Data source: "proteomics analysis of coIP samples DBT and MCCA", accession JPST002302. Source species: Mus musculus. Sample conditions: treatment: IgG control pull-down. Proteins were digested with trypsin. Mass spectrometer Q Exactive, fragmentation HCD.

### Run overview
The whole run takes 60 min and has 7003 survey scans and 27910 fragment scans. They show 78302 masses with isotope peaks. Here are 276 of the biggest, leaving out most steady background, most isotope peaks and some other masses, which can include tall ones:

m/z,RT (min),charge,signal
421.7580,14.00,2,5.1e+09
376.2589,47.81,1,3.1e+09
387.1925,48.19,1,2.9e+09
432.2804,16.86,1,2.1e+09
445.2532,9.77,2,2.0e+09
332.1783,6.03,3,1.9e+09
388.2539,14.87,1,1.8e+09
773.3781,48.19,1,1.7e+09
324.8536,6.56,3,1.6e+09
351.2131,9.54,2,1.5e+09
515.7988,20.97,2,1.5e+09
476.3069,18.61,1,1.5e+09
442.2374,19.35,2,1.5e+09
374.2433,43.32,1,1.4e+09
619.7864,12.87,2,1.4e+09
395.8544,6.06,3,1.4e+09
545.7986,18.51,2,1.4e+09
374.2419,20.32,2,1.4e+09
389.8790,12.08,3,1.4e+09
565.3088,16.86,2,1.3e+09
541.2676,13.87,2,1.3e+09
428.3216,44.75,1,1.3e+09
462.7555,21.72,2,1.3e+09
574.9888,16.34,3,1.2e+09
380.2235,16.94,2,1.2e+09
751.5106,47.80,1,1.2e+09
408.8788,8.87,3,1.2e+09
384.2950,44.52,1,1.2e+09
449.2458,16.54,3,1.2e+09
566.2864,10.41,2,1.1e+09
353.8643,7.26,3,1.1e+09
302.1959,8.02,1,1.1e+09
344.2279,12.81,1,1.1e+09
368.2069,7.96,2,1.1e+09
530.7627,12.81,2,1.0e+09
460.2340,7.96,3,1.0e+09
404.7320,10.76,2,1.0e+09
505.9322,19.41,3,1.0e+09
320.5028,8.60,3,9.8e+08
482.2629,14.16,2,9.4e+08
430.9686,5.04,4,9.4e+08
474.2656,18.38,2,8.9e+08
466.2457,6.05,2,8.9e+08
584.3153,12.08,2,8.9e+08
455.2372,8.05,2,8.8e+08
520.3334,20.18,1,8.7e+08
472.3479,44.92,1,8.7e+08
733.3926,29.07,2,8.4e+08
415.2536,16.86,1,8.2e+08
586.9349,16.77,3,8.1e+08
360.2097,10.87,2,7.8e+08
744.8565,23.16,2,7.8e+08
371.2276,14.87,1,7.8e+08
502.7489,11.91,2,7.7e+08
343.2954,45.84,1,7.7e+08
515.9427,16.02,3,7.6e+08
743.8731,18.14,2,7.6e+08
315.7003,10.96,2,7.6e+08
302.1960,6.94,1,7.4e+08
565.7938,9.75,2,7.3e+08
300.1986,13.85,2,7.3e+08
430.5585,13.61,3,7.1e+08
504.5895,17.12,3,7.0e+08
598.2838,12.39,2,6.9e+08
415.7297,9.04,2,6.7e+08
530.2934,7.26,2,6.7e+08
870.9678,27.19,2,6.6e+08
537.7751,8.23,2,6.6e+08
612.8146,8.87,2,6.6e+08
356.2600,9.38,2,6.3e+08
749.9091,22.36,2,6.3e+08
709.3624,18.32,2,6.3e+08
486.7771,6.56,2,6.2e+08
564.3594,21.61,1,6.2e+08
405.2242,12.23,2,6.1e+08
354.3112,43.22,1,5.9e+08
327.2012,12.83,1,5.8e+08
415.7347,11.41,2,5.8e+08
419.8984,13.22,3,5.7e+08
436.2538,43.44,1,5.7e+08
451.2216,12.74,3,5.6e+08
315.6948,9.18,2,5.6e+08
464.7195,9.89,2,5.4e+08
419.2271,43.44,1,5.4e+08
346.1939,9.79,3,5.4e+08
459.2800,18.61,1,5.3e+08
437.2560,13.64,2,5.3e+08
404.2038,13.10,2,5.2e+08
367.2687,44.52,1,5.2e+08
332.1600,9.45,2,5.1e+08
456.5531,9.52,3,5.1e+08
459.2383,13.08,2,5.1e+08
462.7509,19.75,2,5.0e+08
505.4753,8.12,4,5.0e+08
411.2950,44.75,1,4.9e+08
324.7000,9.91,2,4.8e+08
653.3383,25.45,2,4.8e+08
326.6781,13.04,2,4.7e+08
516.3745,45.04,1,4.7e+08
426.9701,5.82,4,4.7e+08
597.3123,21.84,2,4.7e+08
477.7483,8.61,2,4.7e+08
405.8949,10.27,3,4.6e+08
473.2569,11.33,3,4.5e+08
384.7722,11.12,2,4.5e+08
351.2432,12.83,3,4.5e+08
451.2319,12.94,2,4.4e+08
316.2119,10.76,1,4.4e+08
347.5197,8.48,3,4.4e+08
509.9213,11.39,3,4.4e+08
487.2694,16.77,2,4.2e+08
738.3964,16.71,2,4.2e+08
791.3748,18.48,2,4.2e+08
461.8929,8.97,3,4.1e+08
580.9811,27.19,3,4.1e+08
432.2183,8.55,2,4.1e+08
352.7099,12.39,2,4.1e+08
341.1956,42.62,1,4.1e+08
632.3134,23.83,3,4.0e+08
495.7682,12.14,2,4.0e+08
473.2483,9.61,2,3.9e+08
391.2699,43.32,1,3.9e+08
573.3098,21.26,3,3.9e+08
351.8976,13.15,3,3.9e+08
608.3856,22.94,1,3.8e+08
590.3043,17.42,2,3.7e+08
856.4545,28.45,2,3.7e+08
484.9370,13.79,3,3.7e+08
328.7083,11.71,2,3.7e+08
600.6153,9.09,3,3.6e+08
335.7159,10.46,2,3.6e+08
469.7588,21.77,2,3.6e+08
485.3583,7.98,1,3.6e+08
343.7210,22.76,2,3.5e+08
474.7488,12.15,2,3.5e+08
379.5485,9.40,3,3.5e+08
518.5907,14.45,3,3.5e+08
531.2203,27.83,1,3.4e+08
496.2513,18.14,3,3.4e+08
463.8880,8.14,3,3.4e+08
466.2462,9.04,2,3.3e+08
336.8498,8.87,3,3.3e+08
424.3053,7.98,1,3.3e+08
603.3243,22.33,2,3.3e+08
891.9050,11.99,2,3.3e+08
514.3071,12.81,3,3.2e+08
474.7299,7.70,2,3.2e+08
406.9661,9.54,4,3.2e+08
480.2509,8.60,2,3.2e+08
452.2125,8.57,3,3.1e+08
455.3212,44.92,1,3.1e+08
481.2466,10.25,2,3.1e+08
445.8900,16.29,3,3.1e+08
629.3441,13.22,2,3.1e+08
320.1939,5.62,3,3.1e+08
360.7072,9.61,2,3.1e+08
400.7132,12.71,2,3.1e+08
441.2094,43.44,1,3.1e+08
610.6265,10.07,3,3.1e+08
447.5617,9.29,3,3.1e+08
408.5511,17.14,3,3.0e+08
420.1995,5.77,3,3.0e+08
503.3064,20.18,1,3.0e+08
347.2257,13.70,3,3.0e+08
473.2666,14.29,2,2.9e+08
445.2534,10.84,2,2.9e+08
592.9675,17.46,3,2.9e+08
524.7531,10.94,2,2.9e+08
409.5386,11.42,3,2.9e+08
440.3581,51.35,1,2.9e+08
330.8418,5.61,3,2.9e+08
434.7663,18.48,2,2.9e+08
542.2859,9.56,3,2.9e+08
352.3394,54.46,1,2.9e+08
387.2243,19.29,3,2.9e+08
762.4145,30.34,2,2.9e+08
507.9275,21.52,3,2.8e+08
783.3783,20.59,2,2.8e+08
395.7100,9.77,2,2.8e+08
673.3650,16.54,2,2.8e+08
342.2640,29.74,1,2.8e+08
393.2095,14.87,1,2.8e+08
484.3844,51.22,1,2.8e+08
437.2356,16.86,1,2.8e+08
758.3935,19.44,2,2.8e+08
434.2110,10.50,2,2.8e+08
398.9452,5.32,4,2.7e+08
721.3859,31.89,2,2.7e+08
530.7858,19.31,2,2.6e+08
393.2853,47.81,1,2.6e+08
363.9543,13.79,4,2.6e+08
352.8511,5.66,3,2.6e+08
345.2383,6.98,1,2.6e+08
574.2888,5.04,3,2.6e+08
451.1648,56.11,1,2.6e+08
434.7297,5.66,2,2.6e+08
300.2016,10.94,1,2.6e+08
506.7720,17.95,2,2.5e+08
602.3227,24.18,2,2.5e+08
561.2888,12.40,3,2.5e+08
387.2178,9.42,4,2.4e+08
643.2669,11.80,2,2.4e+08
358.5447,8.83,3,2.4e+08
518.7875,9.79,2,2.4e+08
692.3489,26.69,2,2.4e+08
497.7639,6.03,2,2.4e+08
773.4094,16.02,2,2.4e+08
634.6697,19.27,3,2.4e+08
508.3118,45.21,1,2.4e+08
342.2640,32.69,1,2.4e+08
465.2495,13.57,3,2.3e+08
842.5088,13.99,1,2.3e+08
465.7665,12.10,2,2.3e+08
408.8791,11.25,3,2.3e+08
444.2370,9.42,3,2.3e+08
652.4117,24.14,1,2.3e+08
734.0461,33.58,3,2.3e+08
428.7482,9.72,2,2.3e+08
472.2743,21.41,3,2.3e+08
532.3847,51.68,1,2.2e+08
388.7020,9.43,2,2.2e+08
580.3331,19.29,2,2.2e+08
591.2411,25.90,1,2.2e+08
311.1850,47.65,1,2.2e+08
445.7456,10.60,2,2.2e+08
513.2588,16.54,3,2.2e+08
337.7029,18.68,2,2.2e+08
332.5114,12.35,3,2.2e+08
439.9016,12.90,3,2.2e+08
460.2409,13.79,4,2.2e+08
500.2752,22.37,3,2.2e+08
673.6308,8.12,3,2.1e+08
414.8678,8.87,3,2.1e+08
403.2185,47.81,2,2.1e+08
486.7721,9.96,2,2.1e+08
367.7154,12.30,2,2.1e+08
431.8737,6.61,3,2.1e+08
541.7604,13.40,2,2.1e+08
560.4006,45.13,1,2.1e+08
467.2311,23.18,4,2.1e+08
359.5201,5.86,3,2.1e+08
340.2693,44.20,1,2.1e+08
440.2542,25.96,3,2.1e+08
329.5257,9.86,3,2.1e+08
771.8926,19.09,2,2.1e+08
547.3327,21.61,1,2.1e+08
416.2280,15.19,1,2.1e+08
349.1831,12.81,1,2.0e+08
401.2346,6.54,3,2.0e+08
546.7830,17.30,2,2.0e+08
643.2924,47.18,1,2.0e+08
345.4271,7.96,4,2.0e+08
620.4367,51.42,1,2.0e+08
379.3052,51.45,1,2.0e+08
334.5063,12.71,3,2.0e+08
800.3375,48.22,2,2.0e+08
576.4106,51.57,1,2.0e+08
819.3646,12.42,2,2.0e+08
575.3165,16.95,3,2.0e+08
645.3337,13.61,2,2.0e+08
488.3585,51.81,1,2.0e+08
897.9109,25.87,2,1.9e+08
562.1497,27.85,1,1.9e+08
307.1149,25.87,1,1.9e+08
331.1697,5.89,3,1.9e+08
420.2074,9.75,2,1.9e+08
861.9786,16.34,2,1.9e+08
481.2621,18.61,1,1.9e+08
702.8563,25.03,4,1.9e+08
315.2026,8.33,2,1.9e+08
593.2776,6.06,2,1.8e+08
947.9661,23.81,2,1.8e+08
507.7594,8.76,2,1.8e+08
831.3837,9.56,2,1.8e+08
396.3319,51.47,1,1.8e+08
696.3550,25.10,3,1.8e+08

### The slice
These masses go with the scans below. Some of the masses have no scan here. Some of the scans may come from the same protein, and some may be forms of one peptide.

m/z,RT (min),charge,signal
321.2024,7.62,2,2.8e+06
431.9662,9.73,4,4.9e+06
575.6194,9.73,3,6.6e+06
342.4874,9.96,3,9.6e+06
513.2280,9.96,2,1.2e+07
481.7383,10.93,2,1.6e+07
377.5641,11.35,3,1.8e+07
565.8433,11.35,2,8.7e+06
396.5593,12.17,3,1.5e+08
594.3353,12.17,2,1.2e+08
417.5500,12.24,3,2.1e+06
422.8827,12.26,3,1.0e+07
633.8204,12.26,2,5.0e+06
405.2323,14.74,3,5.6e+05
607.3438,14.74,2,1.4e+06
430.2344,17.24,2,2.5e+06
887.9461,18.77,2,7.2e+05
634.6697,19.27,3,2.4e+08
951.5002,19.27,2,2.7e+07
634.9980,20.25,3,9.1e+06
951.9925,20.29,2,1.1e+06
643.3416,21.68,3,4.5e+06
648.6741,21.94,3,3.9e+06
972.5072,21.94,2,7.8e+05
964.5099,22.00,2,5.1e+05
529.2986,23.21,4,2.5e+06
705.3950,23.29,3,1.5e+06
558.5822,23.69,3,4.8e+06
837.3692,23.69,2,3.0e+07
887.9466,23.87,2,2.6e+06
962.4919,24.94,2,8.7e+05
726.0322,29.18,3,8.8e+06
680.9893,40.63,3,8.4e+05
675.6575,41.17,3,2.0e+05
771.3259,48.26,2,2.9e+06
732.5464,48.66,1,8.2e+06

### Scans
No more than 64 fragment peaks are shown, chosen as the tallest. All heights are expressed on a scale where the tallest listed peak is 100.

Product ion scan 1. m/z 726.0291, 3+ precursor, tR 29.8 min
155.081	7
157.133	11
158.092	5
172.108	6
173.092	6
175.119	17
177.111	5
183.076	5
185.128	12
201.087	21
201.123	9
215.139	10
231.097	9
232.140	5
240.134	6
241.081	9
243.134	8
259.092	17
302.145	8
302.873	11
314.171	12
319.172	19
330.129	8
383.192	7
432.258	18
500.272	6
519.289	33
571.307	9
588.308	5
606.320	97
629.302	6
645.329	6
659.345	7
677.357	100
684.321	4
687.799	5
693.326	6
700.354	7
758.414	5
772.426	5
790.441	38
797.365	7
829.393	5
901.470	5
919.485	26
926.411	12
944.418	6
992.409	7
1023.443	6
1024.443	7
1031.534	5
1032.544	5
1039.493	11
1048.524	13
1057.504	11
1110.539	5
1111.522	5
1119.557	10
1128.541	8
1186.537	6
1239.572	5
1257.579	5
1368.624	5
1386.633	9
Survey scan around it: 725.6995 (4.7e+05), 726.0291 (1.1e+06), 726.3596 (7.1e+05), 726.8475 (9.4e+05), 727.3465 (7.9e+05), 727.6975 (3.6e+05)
Assignment: Q[Deamidated]ADLEKEELAEELASSLSGR
Conf.: 95%
Protein: Myosin-11 (Myh11, O08638)
Peak annotations: y1 (175.119); y2 (232.140); y3 (319.172); y4 (432.258); y5 (519.289); y6 (606.320); y7 (677.357); y8 (790.441); y9 (919.485); y10 (1048.524); y11 (1119.557); b2 (201.087); b8 (944.418); b9 (1057.504); b10 (1128.541); b11 (1257.579); b11++ (629.302); b12 (1386.633); b15++ (829.393); y1-NH3 (158.092); y3-NH3 (302.145); y6-H2O (588.308); y7-H2O (659.345); y8-H2O (772.426); y9-H2O (901.470); b2-H2O (183.076); b7-H2O (797.365); b8-H2O (926.411); b9-H2O (1039.493); b10-H2O (1110.539); b10-NH3 (1111.522); b11-H2O (1239.572); b12-H2O (1368.624); a2 (173.092); int LA-CO (157.133); int LA (185.128); int SL (201.123); int LE-CO (215.139); int EE-CO (231.097); int EE-H2O (241.081); int LE (243.134); int EE (259.092); int ELA (314.171); int AEE (330.129); int LEKE (500.272)

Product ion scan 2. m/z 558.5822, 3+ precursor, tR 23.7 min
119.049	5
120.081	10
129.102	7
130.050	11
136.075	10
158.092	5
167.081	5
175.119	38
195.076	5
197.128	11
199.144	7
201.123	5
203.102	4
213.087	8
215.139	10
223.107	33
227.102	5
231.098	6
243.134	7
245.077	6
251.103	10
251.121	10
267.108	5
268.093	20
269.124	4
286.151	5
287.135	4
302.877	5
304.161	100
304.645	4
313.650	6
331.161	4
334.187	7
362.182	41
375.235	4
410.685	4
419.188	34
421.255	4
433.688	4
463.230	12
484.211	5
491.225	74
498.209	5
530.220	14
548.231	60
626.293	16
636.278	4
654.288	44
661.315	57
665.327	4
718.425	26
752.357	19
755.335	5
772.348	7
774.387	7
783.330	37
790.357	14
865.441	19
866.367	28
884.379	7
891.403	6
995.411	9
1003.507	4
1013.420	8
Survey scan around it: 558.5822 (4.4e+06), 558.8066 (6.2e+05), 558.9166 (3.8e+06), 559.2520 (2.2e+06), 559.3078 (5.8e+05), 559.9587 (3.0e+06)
Assignment: [Gln->pyro-Glu]-QLHEYETELEDER
Conf.: 99%
Protein: Myosin-11 (Myh11, O08638)
Peak annotations: y1 (175.119); y2 (304.161); y3 (419.188); y4 (548.231); y5 (661.315); y5++ (331.161); y6 (790.357); y7 (891.403); b3 (362.182); b4 (491.225); b5 (654.288); b6 (783.330); b7 (884.379); b8 (1013.420); y1-NH3 (158.092); y2-H2O (286.151); y2-NH3 (287.135); y4-H2O (530.220); y6-H2O (772.348); b5-H2O (636.278); b7-H2O (866.367); b7-H2O++ (433.688); b8-H2O (995.411); b8-H2O++ (498.209); a2 (197.128); a3 (334.187); a4 (463.230); a5 (626.293); a6 (755.335); int ET-CO (203.102); int ET-H2O (213.087); int EL-CO (215.139); int ET (231.098); int EL (243.134); int ED (245.077); int HE (267.108); imm Y (136.075)

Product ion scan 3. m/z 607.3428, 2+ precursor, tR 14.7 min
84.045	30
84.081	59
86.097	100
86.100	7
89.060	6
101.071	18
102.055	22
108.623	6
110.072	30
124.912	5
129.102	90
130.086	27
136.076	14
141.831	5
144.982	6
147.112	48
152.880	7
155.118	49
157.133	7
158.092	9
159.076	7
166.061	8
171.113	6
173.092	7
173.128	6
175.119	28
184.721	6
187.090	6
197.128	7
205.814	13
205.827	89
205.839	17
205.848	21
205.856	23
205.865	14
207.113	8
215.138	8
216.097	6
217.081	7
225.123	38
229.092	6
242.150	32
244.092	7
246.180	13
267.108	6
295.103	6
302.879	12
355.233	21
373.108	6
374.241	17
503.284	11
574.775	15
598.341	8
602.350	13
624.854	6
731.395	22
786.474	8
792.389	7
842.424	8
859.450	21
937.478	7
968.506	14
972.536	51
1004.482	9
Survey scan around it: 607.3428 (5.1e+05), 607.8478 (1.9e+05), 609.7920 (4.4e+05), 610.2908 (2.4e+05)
Assignment: [Delta:H(2)C(2)]-SKLQEVEGAVK
Conf.: 85%
Competing matches: anything else (15%)
Protein: Myosin-11 (Myh11, O08638)
Peak annotations: y1 (147.112); y2 (246.180); y4 (374.241); y5 (503.284); y6 (602.350); y7 (731.395); y8 (859.450); y9 (972.536); b2 (242.150); b3 (355.233); b9 (968.506); y1-H2O (129.102); y1-NH3 (130.086); y8-NH3 (842.424); b2-NH3 (225.123); precursor-H2O++ (598.341); imm E-H2O (84.045); imm K-NH3 (84.081); imm L/I (86.097); imm Q (101.071); imm E (102.055)

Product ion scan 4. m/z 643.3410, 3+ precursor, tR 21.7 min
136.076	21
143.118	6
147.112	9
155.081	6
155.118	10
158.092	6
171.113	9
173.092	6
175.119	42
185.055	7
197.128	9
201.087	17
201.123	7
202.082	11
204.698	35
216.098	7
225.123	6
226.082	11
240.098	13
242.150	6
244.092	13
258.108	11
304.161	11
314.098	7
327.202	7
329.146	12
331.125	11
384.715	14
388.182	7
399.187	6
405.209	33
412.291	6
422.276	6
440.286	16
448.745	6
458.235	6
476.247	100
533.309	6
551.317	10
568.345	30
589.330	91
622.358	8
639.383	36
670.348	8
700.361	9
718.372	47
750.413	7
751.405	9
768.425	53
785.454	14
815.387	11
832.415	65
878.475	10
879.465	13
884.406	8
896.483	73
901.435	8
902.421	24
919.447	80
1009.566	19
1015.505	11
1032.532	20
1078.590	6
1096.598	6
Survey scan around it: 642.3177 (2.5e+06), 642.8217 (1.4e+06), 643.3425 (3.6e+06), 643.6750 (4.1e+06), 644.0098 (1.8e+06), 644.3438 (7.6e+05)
Assignment: [Delta:H(2)C(2)]-KATLQAEQLSNELATER
Conf.: 90%
Protein: Myosin-11 (Myh11, O08638)
Peak annotations: y1 (175.119); y2 (304.161); y3 (405.209); y4 (476.247); y5 (589.330); y6 (718.372); y7 (832.415); y8 (919.447); y9 (1032.532); b1 (155.118); b3 (327.202); b4 (440.286); b5 (568.345); b6 (639.383); b7 (768.425); b7++ (384.715); b8 (896.483); b8++ (448.745); b9 (1009.566); b10 (1096.598); b12++ (670.348); y1-NH3 (158.092); y3-NH3 (388.182); y4-H2O (458.235); y6-H2O (700.361); y7-NH3 (815.387); y8-H2O (901.435); y8-NH3 (902.421); y9-NH3 (1015.505); b4-H2O (422.276); b5-NH3 (551.317); b6-NH3 (622.358); b7-H2O (750.413); b7-NH3 (751.405); b8-H2O (878.475); b10-H2O (1078.590); a4 (412.291); int AT-H2O (155.081); int AT (173.092); int AE (201.087); int LS (201.123); int SN (202.082); int NE-CO (216.098); int NE-H2O (226.082); int EQ-H2O (240.098); int LQ (242.150); int NE (244.092); int EQ (258.108); int QAE (329.146); int SNE (331.125)

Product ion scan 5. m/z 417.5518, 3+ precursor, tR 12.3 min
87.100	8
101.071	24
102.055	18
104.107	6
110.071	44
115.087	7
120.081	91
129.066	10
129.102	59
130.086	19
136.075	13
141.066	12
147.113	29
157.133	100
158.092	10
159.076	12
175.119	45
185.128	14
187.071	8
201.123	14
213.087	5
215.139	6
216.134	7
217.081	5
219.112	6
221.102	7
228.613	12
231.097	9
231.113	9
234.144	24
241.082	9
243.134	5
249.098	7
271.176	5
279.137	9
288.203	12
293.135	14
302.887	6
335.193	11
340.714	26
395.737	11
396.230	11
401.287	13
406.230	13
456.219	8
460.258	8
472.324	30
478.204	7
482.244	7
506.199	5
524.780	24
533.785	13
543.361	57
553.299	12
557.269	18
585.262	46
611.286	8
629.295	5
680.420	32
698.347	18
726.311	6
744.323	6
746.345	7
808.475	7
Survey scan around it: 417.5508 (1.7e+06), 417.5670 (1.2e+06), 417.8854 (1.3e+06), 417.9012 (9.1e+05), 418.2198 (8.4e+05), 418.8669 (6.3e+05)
Assignment: [Delta:H(2)C(2)]-ASRDEIFATSK
Conf.: 75%
Competing matches: anything else (25%)
Protein: Myosin-11 (Myh11, O08638), if the peptide is right
Peak annotations: y1 (147.113); y2 (234.144); y3 (335.193); y4 (406.230); y5 (553.299); y9++ (533.785); b4 (456.219); b4++ (228.613); b5 (585.262); b5++ (293.135); b6 (698.347); y1-H2O (129.102); y1-NH3 (130.086); y2-H2O (216.134); y9-H2O++ (524.780); a5 (557.269); imm E (102.055); imm F (120.081)

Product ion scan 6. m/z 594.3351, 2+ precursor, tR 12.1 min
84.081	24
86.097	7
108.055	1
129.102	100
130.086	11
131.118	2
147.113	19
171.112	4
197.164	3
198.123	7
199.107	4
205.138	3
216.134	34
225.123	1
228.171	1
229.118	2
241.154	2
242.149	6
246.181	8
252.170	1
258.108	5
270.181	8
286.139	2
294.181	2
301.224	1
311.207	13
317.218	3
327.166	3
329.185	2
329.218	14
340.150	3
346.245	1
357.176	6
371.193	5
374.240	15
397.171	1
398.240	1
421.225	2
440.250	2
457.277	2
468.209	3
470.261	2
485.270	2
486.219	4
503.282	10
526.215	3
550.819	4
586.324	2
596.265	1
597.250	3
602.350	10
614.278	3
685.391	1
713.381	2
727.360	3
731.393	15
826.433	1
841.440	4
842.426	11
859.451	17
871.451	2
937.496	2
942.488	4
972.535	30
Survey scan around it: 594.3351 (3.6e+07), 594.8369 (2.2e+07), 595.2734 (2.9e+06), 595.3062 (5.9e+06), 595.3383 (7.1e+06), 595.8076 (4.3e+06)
Against scan 3, this peptide measures about 26.02 Da lighter. The peaks in common include scan 3's y1, y2, y4, y5, y6, y7, y8 and y9. Moved by the same mass: scan 3's b2 to 216.134, b3 to 329.218, b9 to 942.488.
Assignment: SKLQEVEGAVK
Conf.: 99%
Protein: Myosin-11 (Myh11, O08638)
Peak annotations: y1 (147.113); y2 (246.181); y3 (317.218); y4 (374.240); y5 (503.282); y6 (602.350); y7 (731.393); y8 (859.451); y9 (972.535); y10++ (550.819); b2 (216.134); b3 (329.218); b4 (457.277); b5 (586.324); b6 (685.391); b8 (871.451); b9 (942.488); y1-H2O (129.102); y1-NH3 (130.086); y2-H2O (228.171); y5-H2O (485.270); y7-H2O (713.381); y8-H2O (841.440); y8-NH3 (842.426); y8-H2O++ (421.225); b2-H2O (198.123); b2-NH3 (199.107); b3-H2O (311.207); b4-NH3 (440.250); a3 (301.224); int AV (171.112); int EV (229.118); int LQ (242.149); int QE (258.108); int VEG (286.139); int QEV (357.176); int LQE (371.193); int LQEV (470.261); int QEVE (486.219); imm K-NH3 (84.081); imm L/I (86.097)

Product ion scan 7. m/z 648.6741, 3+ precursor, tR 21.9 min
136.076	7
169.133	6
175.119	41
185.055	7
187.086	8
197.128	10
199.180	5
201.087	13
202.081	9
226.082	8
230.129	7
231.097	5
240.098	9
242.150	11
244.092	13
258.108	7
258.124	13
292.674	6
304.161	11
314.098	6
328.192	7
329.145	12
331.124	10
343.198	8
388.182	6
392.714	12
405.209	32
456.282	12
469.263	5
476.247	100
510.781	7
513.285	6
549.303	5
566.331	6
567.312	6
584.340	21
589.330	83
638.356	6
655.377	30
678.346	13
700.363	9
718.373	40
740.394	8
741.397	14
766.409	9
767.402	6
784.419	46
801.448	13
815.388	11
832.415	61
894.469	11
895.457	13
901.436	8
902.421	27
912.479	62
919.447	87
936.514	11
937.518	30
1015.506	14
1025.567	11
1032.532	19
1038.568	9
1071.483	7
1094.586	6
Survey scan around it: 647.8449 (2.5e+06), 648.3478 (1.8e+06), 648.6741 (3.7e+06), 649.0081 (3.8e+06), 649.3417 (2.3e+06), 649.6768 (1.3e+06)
Relative to scan 4, the neutral mass is about 16.00 Da heavier. Shared peaks include scan 4's y2, y3, y4, y5, y6, y7, y8 and y9. Shifted by that mass: that scan's b3 to 343.198, b4 to 456.282, b5 to 584.340, b6 to 655.377, b7 to 784.419.
Assignment: [Acetyl]-KATLQAEQLSNELATER
Conf.: 99%
Protein: Myosin-11 (Myh11, O08638)
Peak annotations: y1 (175.119); y2 (304.161); y3 (405.209); y4 (476.247); y5 (589.330); y6 (718.373); y7 (832.415); y8 (919.447); y9 (1032.532); b2 (242.150); b3 (343.198); b4 (456.282); b5 (584.340); b5++ (292.674); b6 (655.377); b6++ (328.192); b7 (784.419); b7++ (392.714); b8 (912.479); b9 (1025.567); b9++ (513.285); b12++ (678.346); y3-NH3 (388.182); y6-H2O (700.363); y7-NH3 (815.388); y8-H2O (901.436); y8-NH3 (902.421); y9-NH3 (1015.506); b5-H2O (566.331); b5-NH3 (567.312); b6-NH3 (638.356); b7-H2O (766.409); b8-H2O (894.469); b8-NH3 (895.457); b10-H2O (1094.586); int AE (201.087); int SN (202.081); int NE-H2O (226.082); int TE (231.097); int EQ-H2O (240.098); int NE (244.092); int EQ (258.108); int QAE (329.145); int SNE (331.124)

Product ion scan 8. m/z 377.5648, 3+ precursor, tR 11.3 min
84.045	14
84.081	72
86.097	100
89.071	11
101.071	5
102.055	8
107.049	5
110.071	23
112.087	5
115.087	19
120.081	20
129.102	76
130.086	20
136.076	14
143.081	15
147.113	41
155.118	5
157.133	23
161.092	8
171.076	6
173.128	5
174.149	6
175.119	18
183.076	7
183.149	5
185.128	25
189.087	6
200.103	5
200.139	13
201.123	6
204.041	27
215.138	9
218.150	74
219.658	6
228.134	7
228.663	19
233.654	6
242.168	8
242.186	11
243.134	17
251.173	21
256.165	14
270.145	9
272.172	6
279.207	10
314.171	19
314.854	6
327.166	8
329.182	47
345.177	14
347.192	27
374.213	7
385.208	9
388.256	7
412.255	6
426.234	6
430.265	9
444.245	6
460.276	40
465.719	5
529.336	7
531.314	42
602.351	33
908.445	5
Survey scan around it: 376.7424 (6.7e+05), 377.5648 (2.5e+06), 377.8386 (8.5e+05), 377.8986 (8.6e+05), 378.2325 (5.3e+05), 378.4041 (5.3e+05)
Assignment: LKSTVAALEAK
Conf.: 99%
Protein: Myosin-11 (Myh11, O08638)
Peak annotations: y1 (147.113); y2 (218.150); y3 (347.192); y4 (460.276); y5 (531.314); y6 (602.351); b2 (242.186); b4 (430.265); b5 (529.336); y1-H2O (129.102); y1-NH3 (130.086); y2-H2O (200.139); y2-NH3 (201.123); y3-H2O (329.182); b4-H2O (412.255); b5-H2O++ (256.165); int AA-CO (115.087); int AA (143.081); int AL-CO (157.133); int ST-CO (161.092); int ST-H2O (171.076); int AL (185.128); int ST (189.087); int LE-CO (215.138); int LE (243.134); int ALE (314.171); int AALE (385.208); imm E-H2O (84.045); imm K-NH3 (84.081); imm L/I (86.097); imm E (102.055)

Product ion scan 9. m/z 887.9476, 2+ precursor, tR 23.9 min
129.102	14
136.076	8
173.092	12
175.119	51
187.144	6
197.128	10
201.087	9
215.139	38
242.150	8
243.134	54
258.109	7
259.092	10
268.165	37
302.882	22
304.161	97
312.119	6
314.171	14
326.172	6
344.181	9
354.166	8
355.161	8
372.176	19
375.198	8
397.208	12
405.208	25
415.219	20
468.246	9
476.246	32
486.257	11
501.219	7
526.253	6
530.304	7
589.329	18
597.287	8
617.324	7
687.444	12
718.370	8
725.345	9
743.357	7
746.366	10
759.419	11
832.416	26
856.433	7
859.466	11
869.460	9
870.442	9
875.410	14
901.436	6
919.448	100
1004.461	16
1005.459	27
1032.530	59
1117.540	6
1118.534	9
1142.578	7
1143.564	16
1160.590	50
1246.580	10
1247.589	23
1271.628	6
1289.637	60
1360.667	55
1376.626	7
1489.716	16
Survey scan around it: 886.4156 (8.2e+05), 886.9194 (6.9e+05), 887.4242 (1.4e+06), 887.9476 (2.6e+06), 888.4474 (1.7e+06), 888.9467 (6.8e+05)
Against scan 4, this peptide measures about 153.12 Da lighter. Shared peaks include that scan's y2, y3, y4, y5, y6, y7, y8 and y9. Moved by the same mass: that scan's b5 to 415.219 (b4 here), b6 to 486.257 (b5 here), b8 to 743.357 (b7 here), b9 to 856.433 (b8 here).
Assignment: ATLQ[Deamidated]AEQLSNELATER
Conf.: 99%
Protein: Myosin-11 (Myh11, O08638)
Peak annotations: y1 (175.119); y2 (304.161); y3 (405.208); y4 (476.246); y5 (589.329); y6 (718.370); y7 (832.416); y8 (919.448); y9 (1032.530); y10 (1160.590); y11 (1289.637); y12 (1360.667); y13 (1489.716); b2 (173.092); b4 (415.219); b5 (486.257); b7 (743.357); b8 (856.433); y8-H2O (901.436); y10-H2O (1142.578); y10-NH3 (1143.564); y11-H2O (1271.628); b3-H2O (268.165); b4-H2O (397.208); b5-H2O (468.246); b6-H2O (597.287); b7-H2O (725.345); int TL-CO (187.144); int TL-H2O (197.128); int Q[Deamidated]A (201.087); int TL (215.139); int QL (242.150); int LQ[Deamidated] (243.134); int EQ (258.109); int LQ[Deamidated]A (314.171); int TLQ[Deamidated]-H2O (326.172); int TLQ[Deamidated] (344.181)

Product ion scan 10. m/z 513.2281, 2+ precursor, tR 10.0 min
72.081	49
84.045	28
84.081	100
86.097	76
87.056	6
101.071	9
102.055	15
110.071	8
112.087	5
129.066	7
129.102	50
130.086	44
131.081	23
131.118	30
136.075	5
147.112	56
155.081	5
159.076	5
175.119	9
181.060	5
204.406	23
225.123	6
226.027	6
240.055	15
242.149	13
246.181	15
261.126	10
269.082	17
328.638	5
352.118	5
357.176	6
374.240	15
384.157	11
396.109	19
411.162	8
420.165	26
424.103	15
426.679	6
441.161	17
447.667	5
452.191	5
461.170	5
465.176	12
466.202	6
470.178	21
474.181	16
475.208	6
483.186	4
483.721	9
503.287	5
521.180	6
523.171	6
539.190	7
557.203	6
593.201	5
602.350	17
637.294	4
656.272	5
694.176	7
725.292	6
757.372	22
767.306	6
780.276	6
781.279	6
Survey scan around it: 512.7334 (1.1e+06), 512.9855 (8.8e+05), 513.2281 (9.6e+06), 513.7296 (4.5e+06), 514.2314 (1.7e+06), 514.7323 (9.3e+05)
Against scan 6, this peptide measures about 162.21 Da lighter. Recurring here: that scan's y1, y2, y4, y5 and y6. Shifted by that mass: scan 6's b5 to 424.103 (b3 here), b6 to 523.171 (b4 here), b9 to 780.276 (b7 here).
Assignment: LQEVEGAVK + an iron(III) ion in place of three protons (+52.911 Da) (site open)
Conf.: 90%
Protein: Myosin-11 (Myh11, O08638)
Peak annotations: y1 (147.112); y2 (246.181); y4 (374.240); y5 (503.287); y6 (602.350); b2 (242.149); b3 (424.103); b4 (523.171); b7 (780.276); y1-H2O (129.102); y1-NH3 (130.086); b2-NH3 (225.123); a3 (396.109); int VEGA (357.176); imm V (72.081); imm E-H2O (84.045); imm K-NH3 (84.081); imm L/I (86.097); imm Q (101.071); imm E (102.055)

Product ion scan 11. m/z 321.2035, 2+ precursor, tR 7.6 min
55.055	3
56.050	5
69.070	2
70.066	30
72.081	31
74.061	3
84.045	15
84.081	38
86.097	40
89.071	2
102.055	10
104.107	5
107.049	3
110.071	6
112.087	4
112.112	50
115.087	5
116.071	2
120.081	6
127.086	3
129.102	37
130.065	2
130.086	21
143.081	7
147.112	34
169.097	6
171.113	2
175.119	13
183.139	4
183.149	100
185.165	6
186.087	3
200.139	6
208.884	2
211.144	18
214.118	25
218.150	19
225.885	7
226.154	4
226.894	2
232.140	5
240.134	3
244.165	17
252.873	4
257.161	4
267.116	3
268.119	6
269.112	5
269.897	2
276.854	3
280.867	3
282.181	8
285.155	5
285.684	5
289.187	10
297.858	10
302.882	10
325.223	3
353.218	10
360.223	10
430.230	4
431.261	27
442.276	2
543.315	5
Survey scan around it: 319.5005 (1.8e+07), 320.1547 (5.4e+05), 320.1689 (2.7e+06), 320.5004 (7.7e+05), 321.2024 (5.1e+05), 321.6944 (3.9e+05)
Assignment: [Delta:H(2)C(2)]-ALAAAAK
Conf.: 85%
Competing matches: anything else (15%)
Protein: Myosin-11 (Myh11, O08638)
Peak annotations: y1 (147.112); y2 (218.150); y3 (289.187); y4 (360.223); y5 (431.261); b2 (211.144); b3 (282.181); b4 (353.218); y1-H2O (129.102); y1-NH3 (130.086); y2-H2O (200.139); a1 (70.066); a2 (183.149); a4 (325.223); int AA-CO (115.087); int AA (143.081); int AAA (214.118); int AAAA (285.155); imm K-NH3 (84.081); imm L/I (86.097)

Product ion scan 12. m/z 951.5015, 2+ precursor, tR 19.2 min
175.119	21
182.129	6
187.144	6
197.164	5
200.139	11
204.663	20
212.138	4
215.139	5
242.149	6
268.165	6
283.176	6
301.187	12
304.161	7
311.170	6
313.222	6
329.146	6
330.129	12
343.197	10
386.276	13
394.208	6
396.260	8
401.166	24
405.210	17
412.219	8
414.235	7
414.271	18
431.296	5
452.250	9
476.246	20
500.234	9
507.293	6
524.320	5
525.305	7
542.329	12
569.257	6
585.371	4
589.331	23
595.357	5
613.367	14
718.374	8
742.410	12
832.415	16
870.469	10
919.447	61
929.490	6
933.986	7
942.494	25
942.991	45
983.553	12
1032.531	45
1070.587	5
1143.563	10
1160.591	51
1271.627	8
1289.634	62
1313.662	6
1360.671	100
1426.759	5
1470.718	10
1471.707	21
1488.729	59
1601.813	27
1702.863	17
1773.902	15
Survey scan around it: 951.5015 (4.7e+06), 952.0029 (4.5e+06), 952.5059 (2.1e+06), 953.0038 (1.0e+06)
Relative to scan 4, the neutral mass is about 26.01 Da lighter. The peaks in common include scan 4's y2, y3, y4, y5, y6, y7, y8 and y9. Shifted by that mass: that scan's b3 to 301.187, b4 to 414.271, b5 to 542.329, b6 to 613.367, b7 to 742.410.
Assignment: KATLQAEQLSNELATER
Conf.: 99%
Protein: Myosin-11 (Myh11, O08638)
Peak annotations: y1 (175.119); y2 (304.161); y3 (405.210); y4 (476.246); y5 (589.331); y6 (718.374); y7 (832.415); y8 (919.447); y9 (1032.531); y10 (1160.591); y11 (1289.634); y12 (1360.671); y13 (1488.729); y14 (1601.813); y15 (1702.863); y16 (1773.902); b2 (200.139); b3 (301.187); b4 (414.271); b5 (542.329); b6 (613.367); b7 (742.410); b8 (870.469); b9 (983.553); b10 (1070.587); b12 (1313.662); b13 (1426.759); y10-NH3 (1143.563); y11-H2O (1271.627); y13-H2O (1470.718); y13-NH3 (1471.707); b2-H2O (182.129); b3-H2O (283.176); b4-H2O (396.260); b5-H2O (524.320); b5-NH3 (525.305); b6-H2O (595.357); a4 (386.276); a6 (585.371); precursor-H2O++ (942.494); precursor-NH3++ (942.991); int TL-CO (187.144); int TL (215.139); int LQ (242.149); int QAE (329.146); int TLQ (343.197); int ATLQ (414.235)

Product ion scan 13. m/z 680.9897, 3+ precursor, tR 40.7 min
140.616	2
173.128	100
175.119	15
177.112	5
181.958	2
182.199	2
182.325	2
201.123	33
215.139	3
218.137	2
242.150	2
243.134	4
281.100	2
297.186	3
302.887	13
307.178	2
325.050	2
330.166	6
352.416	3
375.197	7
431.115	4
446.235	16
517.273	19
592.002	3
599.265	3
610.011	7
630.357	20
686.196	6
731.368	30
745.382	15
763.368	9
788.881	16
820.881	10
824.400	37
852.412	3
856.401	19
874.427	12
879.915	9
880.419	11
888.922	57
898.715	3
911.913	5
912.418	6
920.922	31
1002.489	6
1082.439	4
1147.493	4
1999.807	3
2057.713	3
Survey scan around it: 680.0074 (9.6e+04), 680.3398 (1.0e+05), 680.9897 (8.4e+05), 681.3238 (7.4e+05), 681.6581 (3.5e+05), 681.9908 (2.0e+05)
Assignment: SLEADLM[Oxidation]QLQEDLAAAER with a sodium ion in place of a proton (+21.982 Da); the site is not settled
Conf.: 90%
Protein: Myosin-11 (Myh11, O08638)
Peak annotations: y1 (175.119); y3 (375.197); y4 (446.235); y5 (517.273); y6 (630.357); y7 (745.382); y8 (874.427); y9 (1002.489); y14++ (820.881); y15++ (856.401); y16++ (920.922); b2 (201.123); b3 (330.166); y14-CH4SO++ (788.881); y15-CH4SO++ (824.400); y16-CH4SO++ (888.922); y16-H2O++ (911.913); a2 (173.128); int LE-CO (215.139); int QL (242.150); int LE (243.134); y16-H2O++ 13C (912.418)

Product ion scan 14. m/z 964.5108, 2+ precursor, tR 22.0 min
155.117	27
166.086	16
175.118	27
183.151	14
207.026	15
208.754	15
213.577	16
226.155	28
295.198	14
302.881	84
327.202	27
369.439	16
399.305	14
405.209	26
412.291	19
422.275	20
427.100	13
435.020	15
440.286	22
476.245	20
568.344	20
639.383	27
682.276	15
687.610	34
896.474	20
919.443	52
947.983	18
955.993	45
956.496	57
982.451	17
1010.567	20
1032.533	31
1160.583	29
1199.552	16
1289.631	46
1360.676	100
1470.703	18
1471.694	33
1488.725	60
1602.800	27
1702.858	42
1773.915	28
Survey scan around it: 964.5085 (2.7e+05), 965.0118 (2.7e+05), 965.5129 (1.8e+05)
The same neutral mass as scan 4, at another charge and at about the same time. Recurring here: scan 4's b5, b6, b8, y1, y3, y4, y8 and y9.
Assignment: [Delta:H(2)C(2)]-KATLQAEQLSNELATER
Conf.: 80%
Competing matches: anything else (20%)
Protein: Myosin-11 (Myh11, O08638), if the peptide is right
Peak annotations: y1 (175.118); y3 (405.209); y4 (476.245); y8 (919.443); y9 (1032.533); y10 (1160.583); y11 (1289.631); y12 (1360.676); y13 (1488.725); y15 (1702.858); b1 (155.117); b2 (226.155); b3 (327.202); b4 (440.286); b5 (568.344); b6 (639.383); b8 (896.474); y13-H2O (1470.703); y13-NH3 (1471.694); b4-H2O (422.275); a4 (412.291); precursor-NH3++ (955.993); precursor-NH3++ 13C (956.496)

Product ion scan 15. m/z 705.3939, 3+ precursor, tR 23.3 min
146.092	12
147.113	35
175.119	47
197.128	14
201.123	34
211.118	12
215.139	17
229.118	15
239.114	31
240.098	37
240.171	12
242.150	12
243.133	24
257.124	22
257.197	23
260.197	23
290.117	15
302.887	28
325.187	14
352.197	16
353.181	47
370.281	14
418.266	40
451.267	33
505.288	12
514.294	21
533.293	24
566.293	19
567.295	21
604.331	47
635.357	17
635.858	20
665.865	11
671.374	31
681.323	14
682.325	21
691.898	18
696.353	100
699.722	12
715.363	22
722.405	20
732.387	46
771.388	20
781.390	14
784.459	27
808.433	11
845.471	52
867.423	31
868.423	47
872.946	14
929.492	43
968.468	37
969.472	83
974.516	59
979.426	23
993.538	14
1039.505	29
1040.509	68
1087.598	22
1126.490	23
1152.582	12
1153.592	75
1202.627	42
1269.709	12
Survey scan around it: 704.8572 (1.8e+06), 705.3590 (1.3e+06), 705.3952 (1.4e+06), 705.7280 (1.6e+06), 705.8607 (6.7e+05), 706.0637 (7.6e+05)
Assignment: KKLEGDLKDLELQADSAIK
Conf.: 99%
Protein: Myosin-11 (Myh11, O08638)
Peak annotations: y1 (147.113); y2 (260.197); y4 (418.266); y5 (533.293); y6 (604.331); y7 (732.387); y8 (845.471); y9 (974.516); y10 (1087.598); y11 (1202.627); y12++ (665.865); y13++ (722.405); y15++ (808.433); y16++ (872.946); y17++ (929.492); y18++ (993.538); b2 (257.197); b3 (370.281); b6 (671.374); b7 (784.459); b9++ (514.294); b11 (1269.709); b11++ (635.357); b12++ (691.898); y4-NH3++ (201.123); y7-NH3 (715.363); b2-NH3 (240.171); b9-H2O++ (505.288); precursor-NH3+++ (699.722); int LE-CO (215.139); int DL (229.118); int LQ (242.150); int LE (243.133); b11++ 13C (635.858)

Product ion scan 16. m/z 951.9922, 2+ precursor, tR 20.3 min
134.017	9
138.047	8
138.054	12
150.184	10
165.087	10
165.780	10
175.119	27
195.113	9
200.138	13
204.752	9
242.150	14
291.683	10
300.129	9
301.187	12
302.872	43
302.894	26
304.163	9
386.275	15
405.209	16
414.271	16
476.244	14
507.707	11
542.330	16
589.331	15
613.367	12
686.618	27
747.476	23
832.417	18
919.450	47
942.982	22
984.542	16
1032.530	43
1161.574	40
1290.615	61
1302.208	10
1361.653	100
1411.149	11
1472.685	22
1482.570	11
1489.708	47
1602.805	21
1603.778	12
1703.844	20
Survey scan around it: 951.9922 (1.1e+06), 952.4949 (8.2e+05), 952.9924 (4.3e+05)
Against scan 12, the neutral mass is about 0.98 Da heavier. Recurring here: scan 12's y1, y2, y3, y4, y5, y7, y8 and y9. Shifted by that mass: scan 12's b9 to 984.542, y10 to 1161.574, y11 to 1290.615, y12 to 1361.653, y13 to 1489.708.
Assignment: KATLQAEQ[Deamidated]LSNELATER
Conf.: 99%
Protein: Myosin-11 (Myh11, O08638)
Peak annotations: y1 (175.119); y2 (304.163); y3 (405.209); y4 (476.244); y5 (589.331); y7 (832.417); y8 (919.450); y9 (1032.530); y10 (1161.574); y11 (1290.615); y12 (1361.653); y13 (1489.708); y14 (1602.805); y15 (1703.844); b2 (200.138); b3 (301.187); b4 (414.271); b5 (542.330); b6 (613.367); b9 (984.542); y13-NH3 (1472.685); a4 (386.275); precursor-H2O++ (942.982); int LQ (242.150)

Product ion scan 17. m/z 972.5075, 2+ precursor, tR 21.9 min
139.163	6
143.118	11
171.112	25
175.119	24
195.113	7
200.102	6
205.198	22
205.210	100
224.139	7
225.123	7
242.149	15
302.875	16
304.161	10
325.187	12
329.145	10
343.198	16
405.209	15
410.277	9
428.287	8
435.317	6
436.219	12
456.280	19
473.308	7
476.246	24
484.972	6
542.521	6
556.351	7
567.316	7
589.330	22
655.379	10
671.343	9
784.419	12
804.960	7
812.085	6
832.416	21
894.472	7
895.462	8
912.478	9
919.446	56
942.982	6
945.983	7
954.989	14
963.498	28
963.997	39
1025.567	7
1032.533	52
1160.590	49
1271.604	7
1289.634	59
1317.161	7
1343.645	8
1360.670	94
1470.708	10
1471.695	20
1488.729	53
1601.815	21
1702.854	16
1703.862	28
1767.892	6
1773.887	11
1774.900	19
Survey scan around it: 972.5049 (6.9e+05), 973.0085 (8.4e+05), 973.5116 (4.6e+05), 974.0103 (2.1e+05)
The same neutral mass as scan 7, at another charge and at about the same time. Recurring here: that scan's y1, y2, y3, y4, y5, y7, y8 and y9.
Assignment: [Acetyl]-KATLQAEQLSNELATER
Conf.: 80%
Competing matches: K[Acetyl]ATLQAEQLSNELATER (15%)
Protein: Myosin-11 (Myh11, O08638)
Peak annotations, assuming the first: y1 (175.119); y2 (304.161); y3 (405.209); y4 (476.246); y5 (589.330); y7 (832.416); y8 (919.446); y9 (1032.533); y10 (1160.590); y11 (1289.634); y12 (1360.670); y13 (1488.729); y14 (1601.815); y15 (1702.854); y16 (1773.887); b1 (171.112); b2 (242.149); b3 (343.198); b4 (456.280); b6 (655.379); b7 (784.419); b8 (912.478); b9 (1025.567); y12-NH3 (1343.645); y13-H2O (1470.708); y13-NH3 (1471.695); b2-H2O (224.139); b2-NH3 (225.123); b3-H2O (325.187); b5-NH3 (567.316); b8-H2O (894.472); a1 (143.118); a4 (428.287); precursor-H2O++ (963.498); precursor-NH3++ (963.997); int QA (200.102); int QAE (329.145); y15 13C (1703.862); y16 13C (1774.900)

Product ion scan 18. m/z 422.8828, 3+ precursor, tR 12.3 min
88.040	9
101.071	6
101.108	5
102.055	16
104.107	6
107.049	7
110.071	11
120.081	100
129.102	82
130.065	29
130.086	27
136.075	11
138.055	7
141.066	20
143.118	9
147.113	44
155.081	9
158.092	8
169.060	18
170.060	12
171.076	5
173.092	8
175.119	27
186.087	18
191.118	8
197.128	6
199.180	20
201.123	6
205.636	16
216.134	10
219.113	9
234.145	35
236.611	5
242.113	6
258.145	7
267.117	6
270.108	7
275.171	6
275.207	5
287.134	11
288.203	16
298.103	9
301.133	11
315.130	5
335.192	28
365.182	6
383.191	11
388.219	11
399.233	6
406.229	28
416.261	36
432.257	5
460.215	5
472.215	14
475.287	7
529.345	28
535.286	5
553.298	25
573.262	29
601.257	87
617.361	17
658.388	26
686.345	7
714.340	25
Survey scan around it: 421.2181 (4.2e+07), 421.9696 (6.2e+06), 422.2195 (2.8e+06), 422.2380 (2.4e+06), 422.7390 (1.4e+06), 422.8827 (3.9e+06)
Assignment: [Acetyl]-ASRDEIFATSK
Conf.: 85%
Competing matches: anything else (15%)
Protein: Myosin-11 (Myh11, O08638)
Peak annotations: y1 (147.113); y2 (234.145); y3 (335.192); y4 (406.229); y5 (553.298); b4 (472.215); b4++ (236.611); b5 (601.257); b5++ (301.133); b6 (714.340); y1-H2O (129.102); y1-NH3 (130.086); y2-H2O (216.134); y4-H2O (388.219); y5-H2O (535.286); a2 (173.092); a5 (573.262); a6 (686.345); int FA-CO (191.118); int FA (219.113); imm D (88.040); imm K (101.108); imm E (102.055); imm F (120.081)

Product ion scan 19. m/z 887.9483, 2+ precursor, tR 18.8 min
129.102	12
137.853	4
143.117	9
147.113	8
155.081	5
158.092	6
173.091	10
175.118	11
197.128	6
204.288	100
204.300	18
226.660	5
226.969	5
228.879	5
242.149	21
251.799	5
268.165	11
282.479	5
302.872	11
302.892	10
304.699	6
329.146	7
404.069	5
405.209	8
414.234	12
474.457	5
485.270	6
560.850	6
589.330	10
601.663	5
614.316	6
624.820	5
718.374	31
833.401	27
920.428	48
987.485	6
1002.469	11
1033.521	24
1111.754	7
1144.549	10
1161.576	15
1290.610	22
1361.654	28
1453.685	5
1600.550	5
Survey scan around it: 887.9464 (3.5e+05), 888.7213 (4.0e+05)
The same precursor as scan 9, but 5 min earlier. A modification may sit on another residue here, which would move the fragments between the two sites. The peaks in common include scan 9's b2, y1, y3, y5 and y6.
Assignment: ATLQAEQLSN[Deamidated]ELATER
Conf.: 99%
Protein: Myosin-11 (Myh11, O08638)
Peak annotations: y1 (175.118); y3 (405.209); y5 (589.330); y6 (718.374); y7 (833.401); y8 (920.428); y9 (1033.521); y10 (1161.576); y11 (1290.610); y12 (1361.654); b2 (173.091); b4 (414.234); b5 (485.270); b6 (614.316); y1-NH3 (158.092); y10-NH3 (1144.549); b2-H2O (155.081); b3-H2O (268.165); int LQ (242.149); int QAE (329.146)

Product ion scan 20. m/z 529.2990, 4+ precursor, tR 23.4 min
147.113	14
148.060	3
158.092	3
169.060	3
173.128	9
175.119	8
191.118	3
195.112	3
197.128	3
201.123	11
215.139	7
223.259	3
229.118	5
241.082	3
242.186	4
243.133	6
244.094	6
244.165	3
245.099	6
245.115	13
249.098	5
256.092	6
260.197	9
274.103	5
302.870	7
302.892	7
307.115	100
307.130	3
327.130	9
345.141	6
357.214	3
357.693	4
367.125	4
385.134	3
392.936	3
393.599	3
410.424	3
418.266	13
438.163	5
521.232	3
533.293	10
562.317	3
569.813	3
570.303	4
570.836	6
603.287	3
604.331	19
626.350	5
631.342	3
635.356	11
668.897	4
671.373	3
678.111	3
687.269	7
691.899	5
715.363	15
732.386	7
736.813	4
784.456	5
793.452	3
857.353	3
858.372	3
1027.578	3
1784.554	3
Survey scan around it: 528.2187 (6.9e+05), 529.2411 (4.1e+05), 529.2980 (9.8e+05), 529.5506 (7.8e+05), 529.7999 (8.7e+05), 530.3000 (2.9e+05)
Same neutral mass as scan 15, at another charge and at about the same time. The peaks in common include that scan's b11++, b12++, y1, y2, y4, y5, y6 and y7.
Assignment: KKLEGDLKDLELQADSAIK
Conf.: 99%
Protein: Myosin-11 (Myh11, O08638)
Peak annotations: y1 (147.113); y2 (260.197); y4 (418.266); y5 (533.293); y6 (604.331); y7 (732.386); b6 (671.373); b7 (784.456); b9 (1027.578); b10++ (570.836); b11++ (635.356); b12++ (691.899); y2-H2O (242.186); y4-NH3++ (201.123); y7-NH3 (715.363); y7-H2O++ (357.693); b10-NH3++ (562.317); b11-H2O++ (626.350); int ADS-H2O (256.092); int ADS (274.103); int ADSA (345.141); int DLK (357.214)

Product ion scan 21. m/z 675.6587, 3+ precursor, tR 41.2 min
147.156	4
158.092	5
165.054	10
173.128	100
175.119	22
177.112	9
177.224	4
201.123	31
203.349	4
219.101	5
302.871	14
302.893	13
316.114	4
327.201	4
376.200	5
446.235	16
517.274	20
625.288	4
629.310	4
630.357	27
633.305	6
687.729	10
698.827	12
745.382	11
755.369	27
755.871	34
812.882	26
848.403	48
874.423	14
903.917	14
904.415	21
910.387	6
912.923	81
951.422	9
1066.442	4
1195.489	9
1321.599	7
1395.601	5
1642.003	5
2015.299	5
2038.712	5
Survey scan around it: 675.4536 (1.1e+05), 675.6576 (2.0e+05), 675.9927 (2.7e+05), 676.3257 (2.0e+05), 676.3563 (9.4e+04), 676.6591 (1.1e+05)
Assignment: no confident match

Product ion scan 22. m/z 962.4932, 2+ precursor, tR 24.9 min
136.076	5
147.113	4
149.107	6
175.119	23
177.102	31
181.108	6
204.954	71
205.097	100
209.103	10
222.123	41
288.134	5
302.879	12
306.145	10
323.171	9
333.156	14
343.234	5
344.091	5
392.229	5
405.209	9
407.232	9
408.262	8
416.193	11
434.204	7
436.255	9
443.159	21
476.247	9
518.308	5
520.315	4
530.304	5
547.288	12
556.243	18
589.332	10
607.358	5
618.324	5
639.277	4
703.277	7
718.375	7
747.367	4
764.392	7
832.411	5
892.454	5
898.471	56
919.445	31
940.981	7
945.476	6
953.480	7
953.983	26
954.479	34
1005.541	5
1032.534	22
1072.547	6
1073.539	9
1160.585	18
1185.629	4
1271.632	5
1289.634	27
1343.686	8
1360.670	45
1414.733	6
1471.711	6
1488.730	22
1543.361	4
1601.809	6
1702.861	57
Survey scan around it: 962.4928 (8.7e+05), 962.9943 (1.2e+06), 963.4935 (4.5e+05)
Assignment: no confident match

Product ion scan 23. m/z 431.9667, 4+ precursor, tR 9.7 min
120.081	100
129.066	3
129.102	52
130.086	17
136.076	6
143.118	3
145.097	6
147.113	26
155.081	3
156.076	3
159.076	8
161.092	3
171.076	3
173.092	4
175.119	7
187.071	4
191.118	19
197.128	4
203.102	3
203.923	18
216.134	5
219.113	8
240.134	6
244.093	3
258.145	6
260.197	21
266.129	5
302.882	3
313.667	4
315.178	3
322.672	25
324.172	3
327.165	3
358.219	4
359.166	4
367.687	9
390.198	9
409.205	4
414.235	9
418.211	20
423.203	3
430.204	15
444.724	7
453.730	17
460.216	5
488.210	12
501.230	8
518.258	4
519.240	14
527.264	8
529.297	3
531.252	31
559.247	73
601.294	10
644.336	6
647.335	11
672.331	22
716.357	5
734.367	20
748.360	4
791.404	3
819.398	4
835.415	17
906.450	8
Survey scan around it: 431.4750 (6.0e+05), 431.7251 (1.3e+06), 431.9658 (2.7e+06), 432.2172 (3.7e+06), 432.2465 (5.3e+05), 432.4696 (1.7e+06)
Assignment: ASRDEIFATSKENEK
Conf.: 99%
Protein: Myosin-11 (Myh11, O08638)
Peak annotations: y1 (147.113); y3 (390.198); y4 (519.240); y5 (647.335); y5++ (324.172); y6 (734.367); y6++ (367.687); y7 (835.415); y7++ (418.211); y8 (906.450); y8++ (453.730); y9++ (527.264); b2 (159.076); b3 (315.178); b4 (430.204); b5 (559.247); b6 (672.331); b7 (819.398); y1-H2O (129.102); y1-NH3 (130.086); y2-H2O (258.145); y4-H2O (501.230); y6-H2O (716.357); y7-H2O++ (409.205); y8-H2O++ (444.724); y9-H2O++ (518.258); b10-NH3++ (531.252); a6 (644.336); a7 (791.404); int AT-CO (145.097); int AT-H2O (155.081); int AT (173.092); int FA-CO (191.118); int SK (216.134); int FA (219.113); int EN (244.093); int SRD (359.166); int SRDE (488.210); imm F (120.081)

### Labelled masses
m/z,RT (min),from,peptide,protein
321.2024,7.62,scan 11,[Delta:H(2)C(2)]-ALAAAAK,Myh11
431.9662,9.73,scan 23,ASRDEIFATSKENEK,Myh11
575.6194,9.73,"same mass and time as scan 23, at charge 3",ASRDEIFATSKENEK,Myh11
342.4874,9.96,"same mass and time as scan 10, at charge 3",LQEVEGAVK + an iron(III) ion in place of three protons (+52.911 Da) (site open),Myh11
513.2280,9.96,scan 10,LQEVEGAVK + an iron(III) ion in place of three protons (+52.911 Da) (site open),Myh11
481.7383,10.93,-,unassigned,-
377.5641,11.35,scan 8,LKSTVAALEAK,Myh11
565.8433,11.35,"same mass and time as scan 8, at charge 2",LKSTVAALEAK,Myh11
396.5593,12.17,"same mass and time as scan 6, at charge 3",SKLQEVEGAVK,Myh11
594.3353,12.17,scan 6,SKLQEVEGAVK,Myh11
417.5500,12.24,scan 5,[Delta:H(2)C(2)]-ASRDEIFATSK (uncertain),"Myh11, if the peptide is right"
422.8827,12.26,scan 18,[Acetyl]-ASRDEIFATSK,Myh11
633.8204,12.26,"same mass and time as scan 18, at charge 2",[Acetyl]-ASRDEIFATSK,Myh11
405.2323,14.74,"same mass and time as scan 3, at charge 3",[Delta:H(2)C(2)]-SKLQEVEGAVK,Myh11
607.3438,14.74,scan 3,[Delta:H(2)C(2)]-SKLQEVEGAVK,Myh11
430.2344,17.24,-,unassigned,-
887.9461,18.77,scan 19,ATLQAEQLSN[Deamidated]ELATER,Myh11
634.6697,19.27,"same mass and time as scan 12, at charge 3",KATLQAEQLSNELATER,Myh11
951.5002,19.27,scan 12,KATLQAEQLSNELATER,Myh11
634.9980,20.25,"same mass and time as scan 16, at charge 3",KATLQAEQ[Deamidated]LSNELATER,Myh11
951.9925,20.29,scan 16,KATLQAEQ[Deamidated]LSNELATER,Myh11
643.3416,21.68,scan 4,[Delta:H(2)C(2)]-KATLQAEQLSNELATER,Myh11
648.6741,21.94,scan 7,[Acetyl]-KATLQAEQLSNELATER,Myh11
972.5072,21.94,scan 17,[Acetyl]-KATLQAEQLSNELATER (site uncertain),Myh11
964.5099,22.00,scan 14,[Delta:H(2)C(2)]-KATLQAEQLSNELATER (uncertain),"Myh11, if the peptide is right"
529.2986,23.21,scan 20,KKLEGDLKDLELQADSAIK,Myh11
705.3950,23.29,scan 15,KKLEGDLKDLELQADSAIK,Myh11
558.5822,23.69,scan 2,[Gln->pyro-Glu]-QLHEYETELEDER,Myh11
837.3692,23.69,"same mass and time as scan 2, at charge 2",[Gln->pyro-Glu]-QLHEYETELEDER,Myh11
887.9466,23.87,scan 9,ATLQ[Deamidated]AEQLSNELATER,Myh11
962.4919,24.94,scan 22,unassigned,-
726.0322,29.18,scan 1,Q[Deamidated]ADLEKEELAEELASSLSGR,Myh11
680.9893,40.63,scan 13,"SLEADLM[Oxidation]QLQEDLAAAER and a sodium ion in place of a proton (+21.982 Da), position not fixed by the fragments",Myh11
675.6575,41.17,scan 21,unassigned,-
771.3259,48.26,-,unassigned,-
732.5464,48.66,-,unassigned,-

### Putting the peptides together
- Scans 1, 2, 3, 4, 6, 7, 8, 9, 10, 11, 12, 13, 15, 16, 17, 18, 19, 20 and 23: 12 peptides of Myosin-11 (Myh11, O08638). These scans cover residues 1597-1609, 1613-1638, 1666-1680, 1684-1701, 1705-1724, 1761-1777, 1799-1809 and 1812-1822 of its 1972 residues. Scans 5 and 14 may belong here too.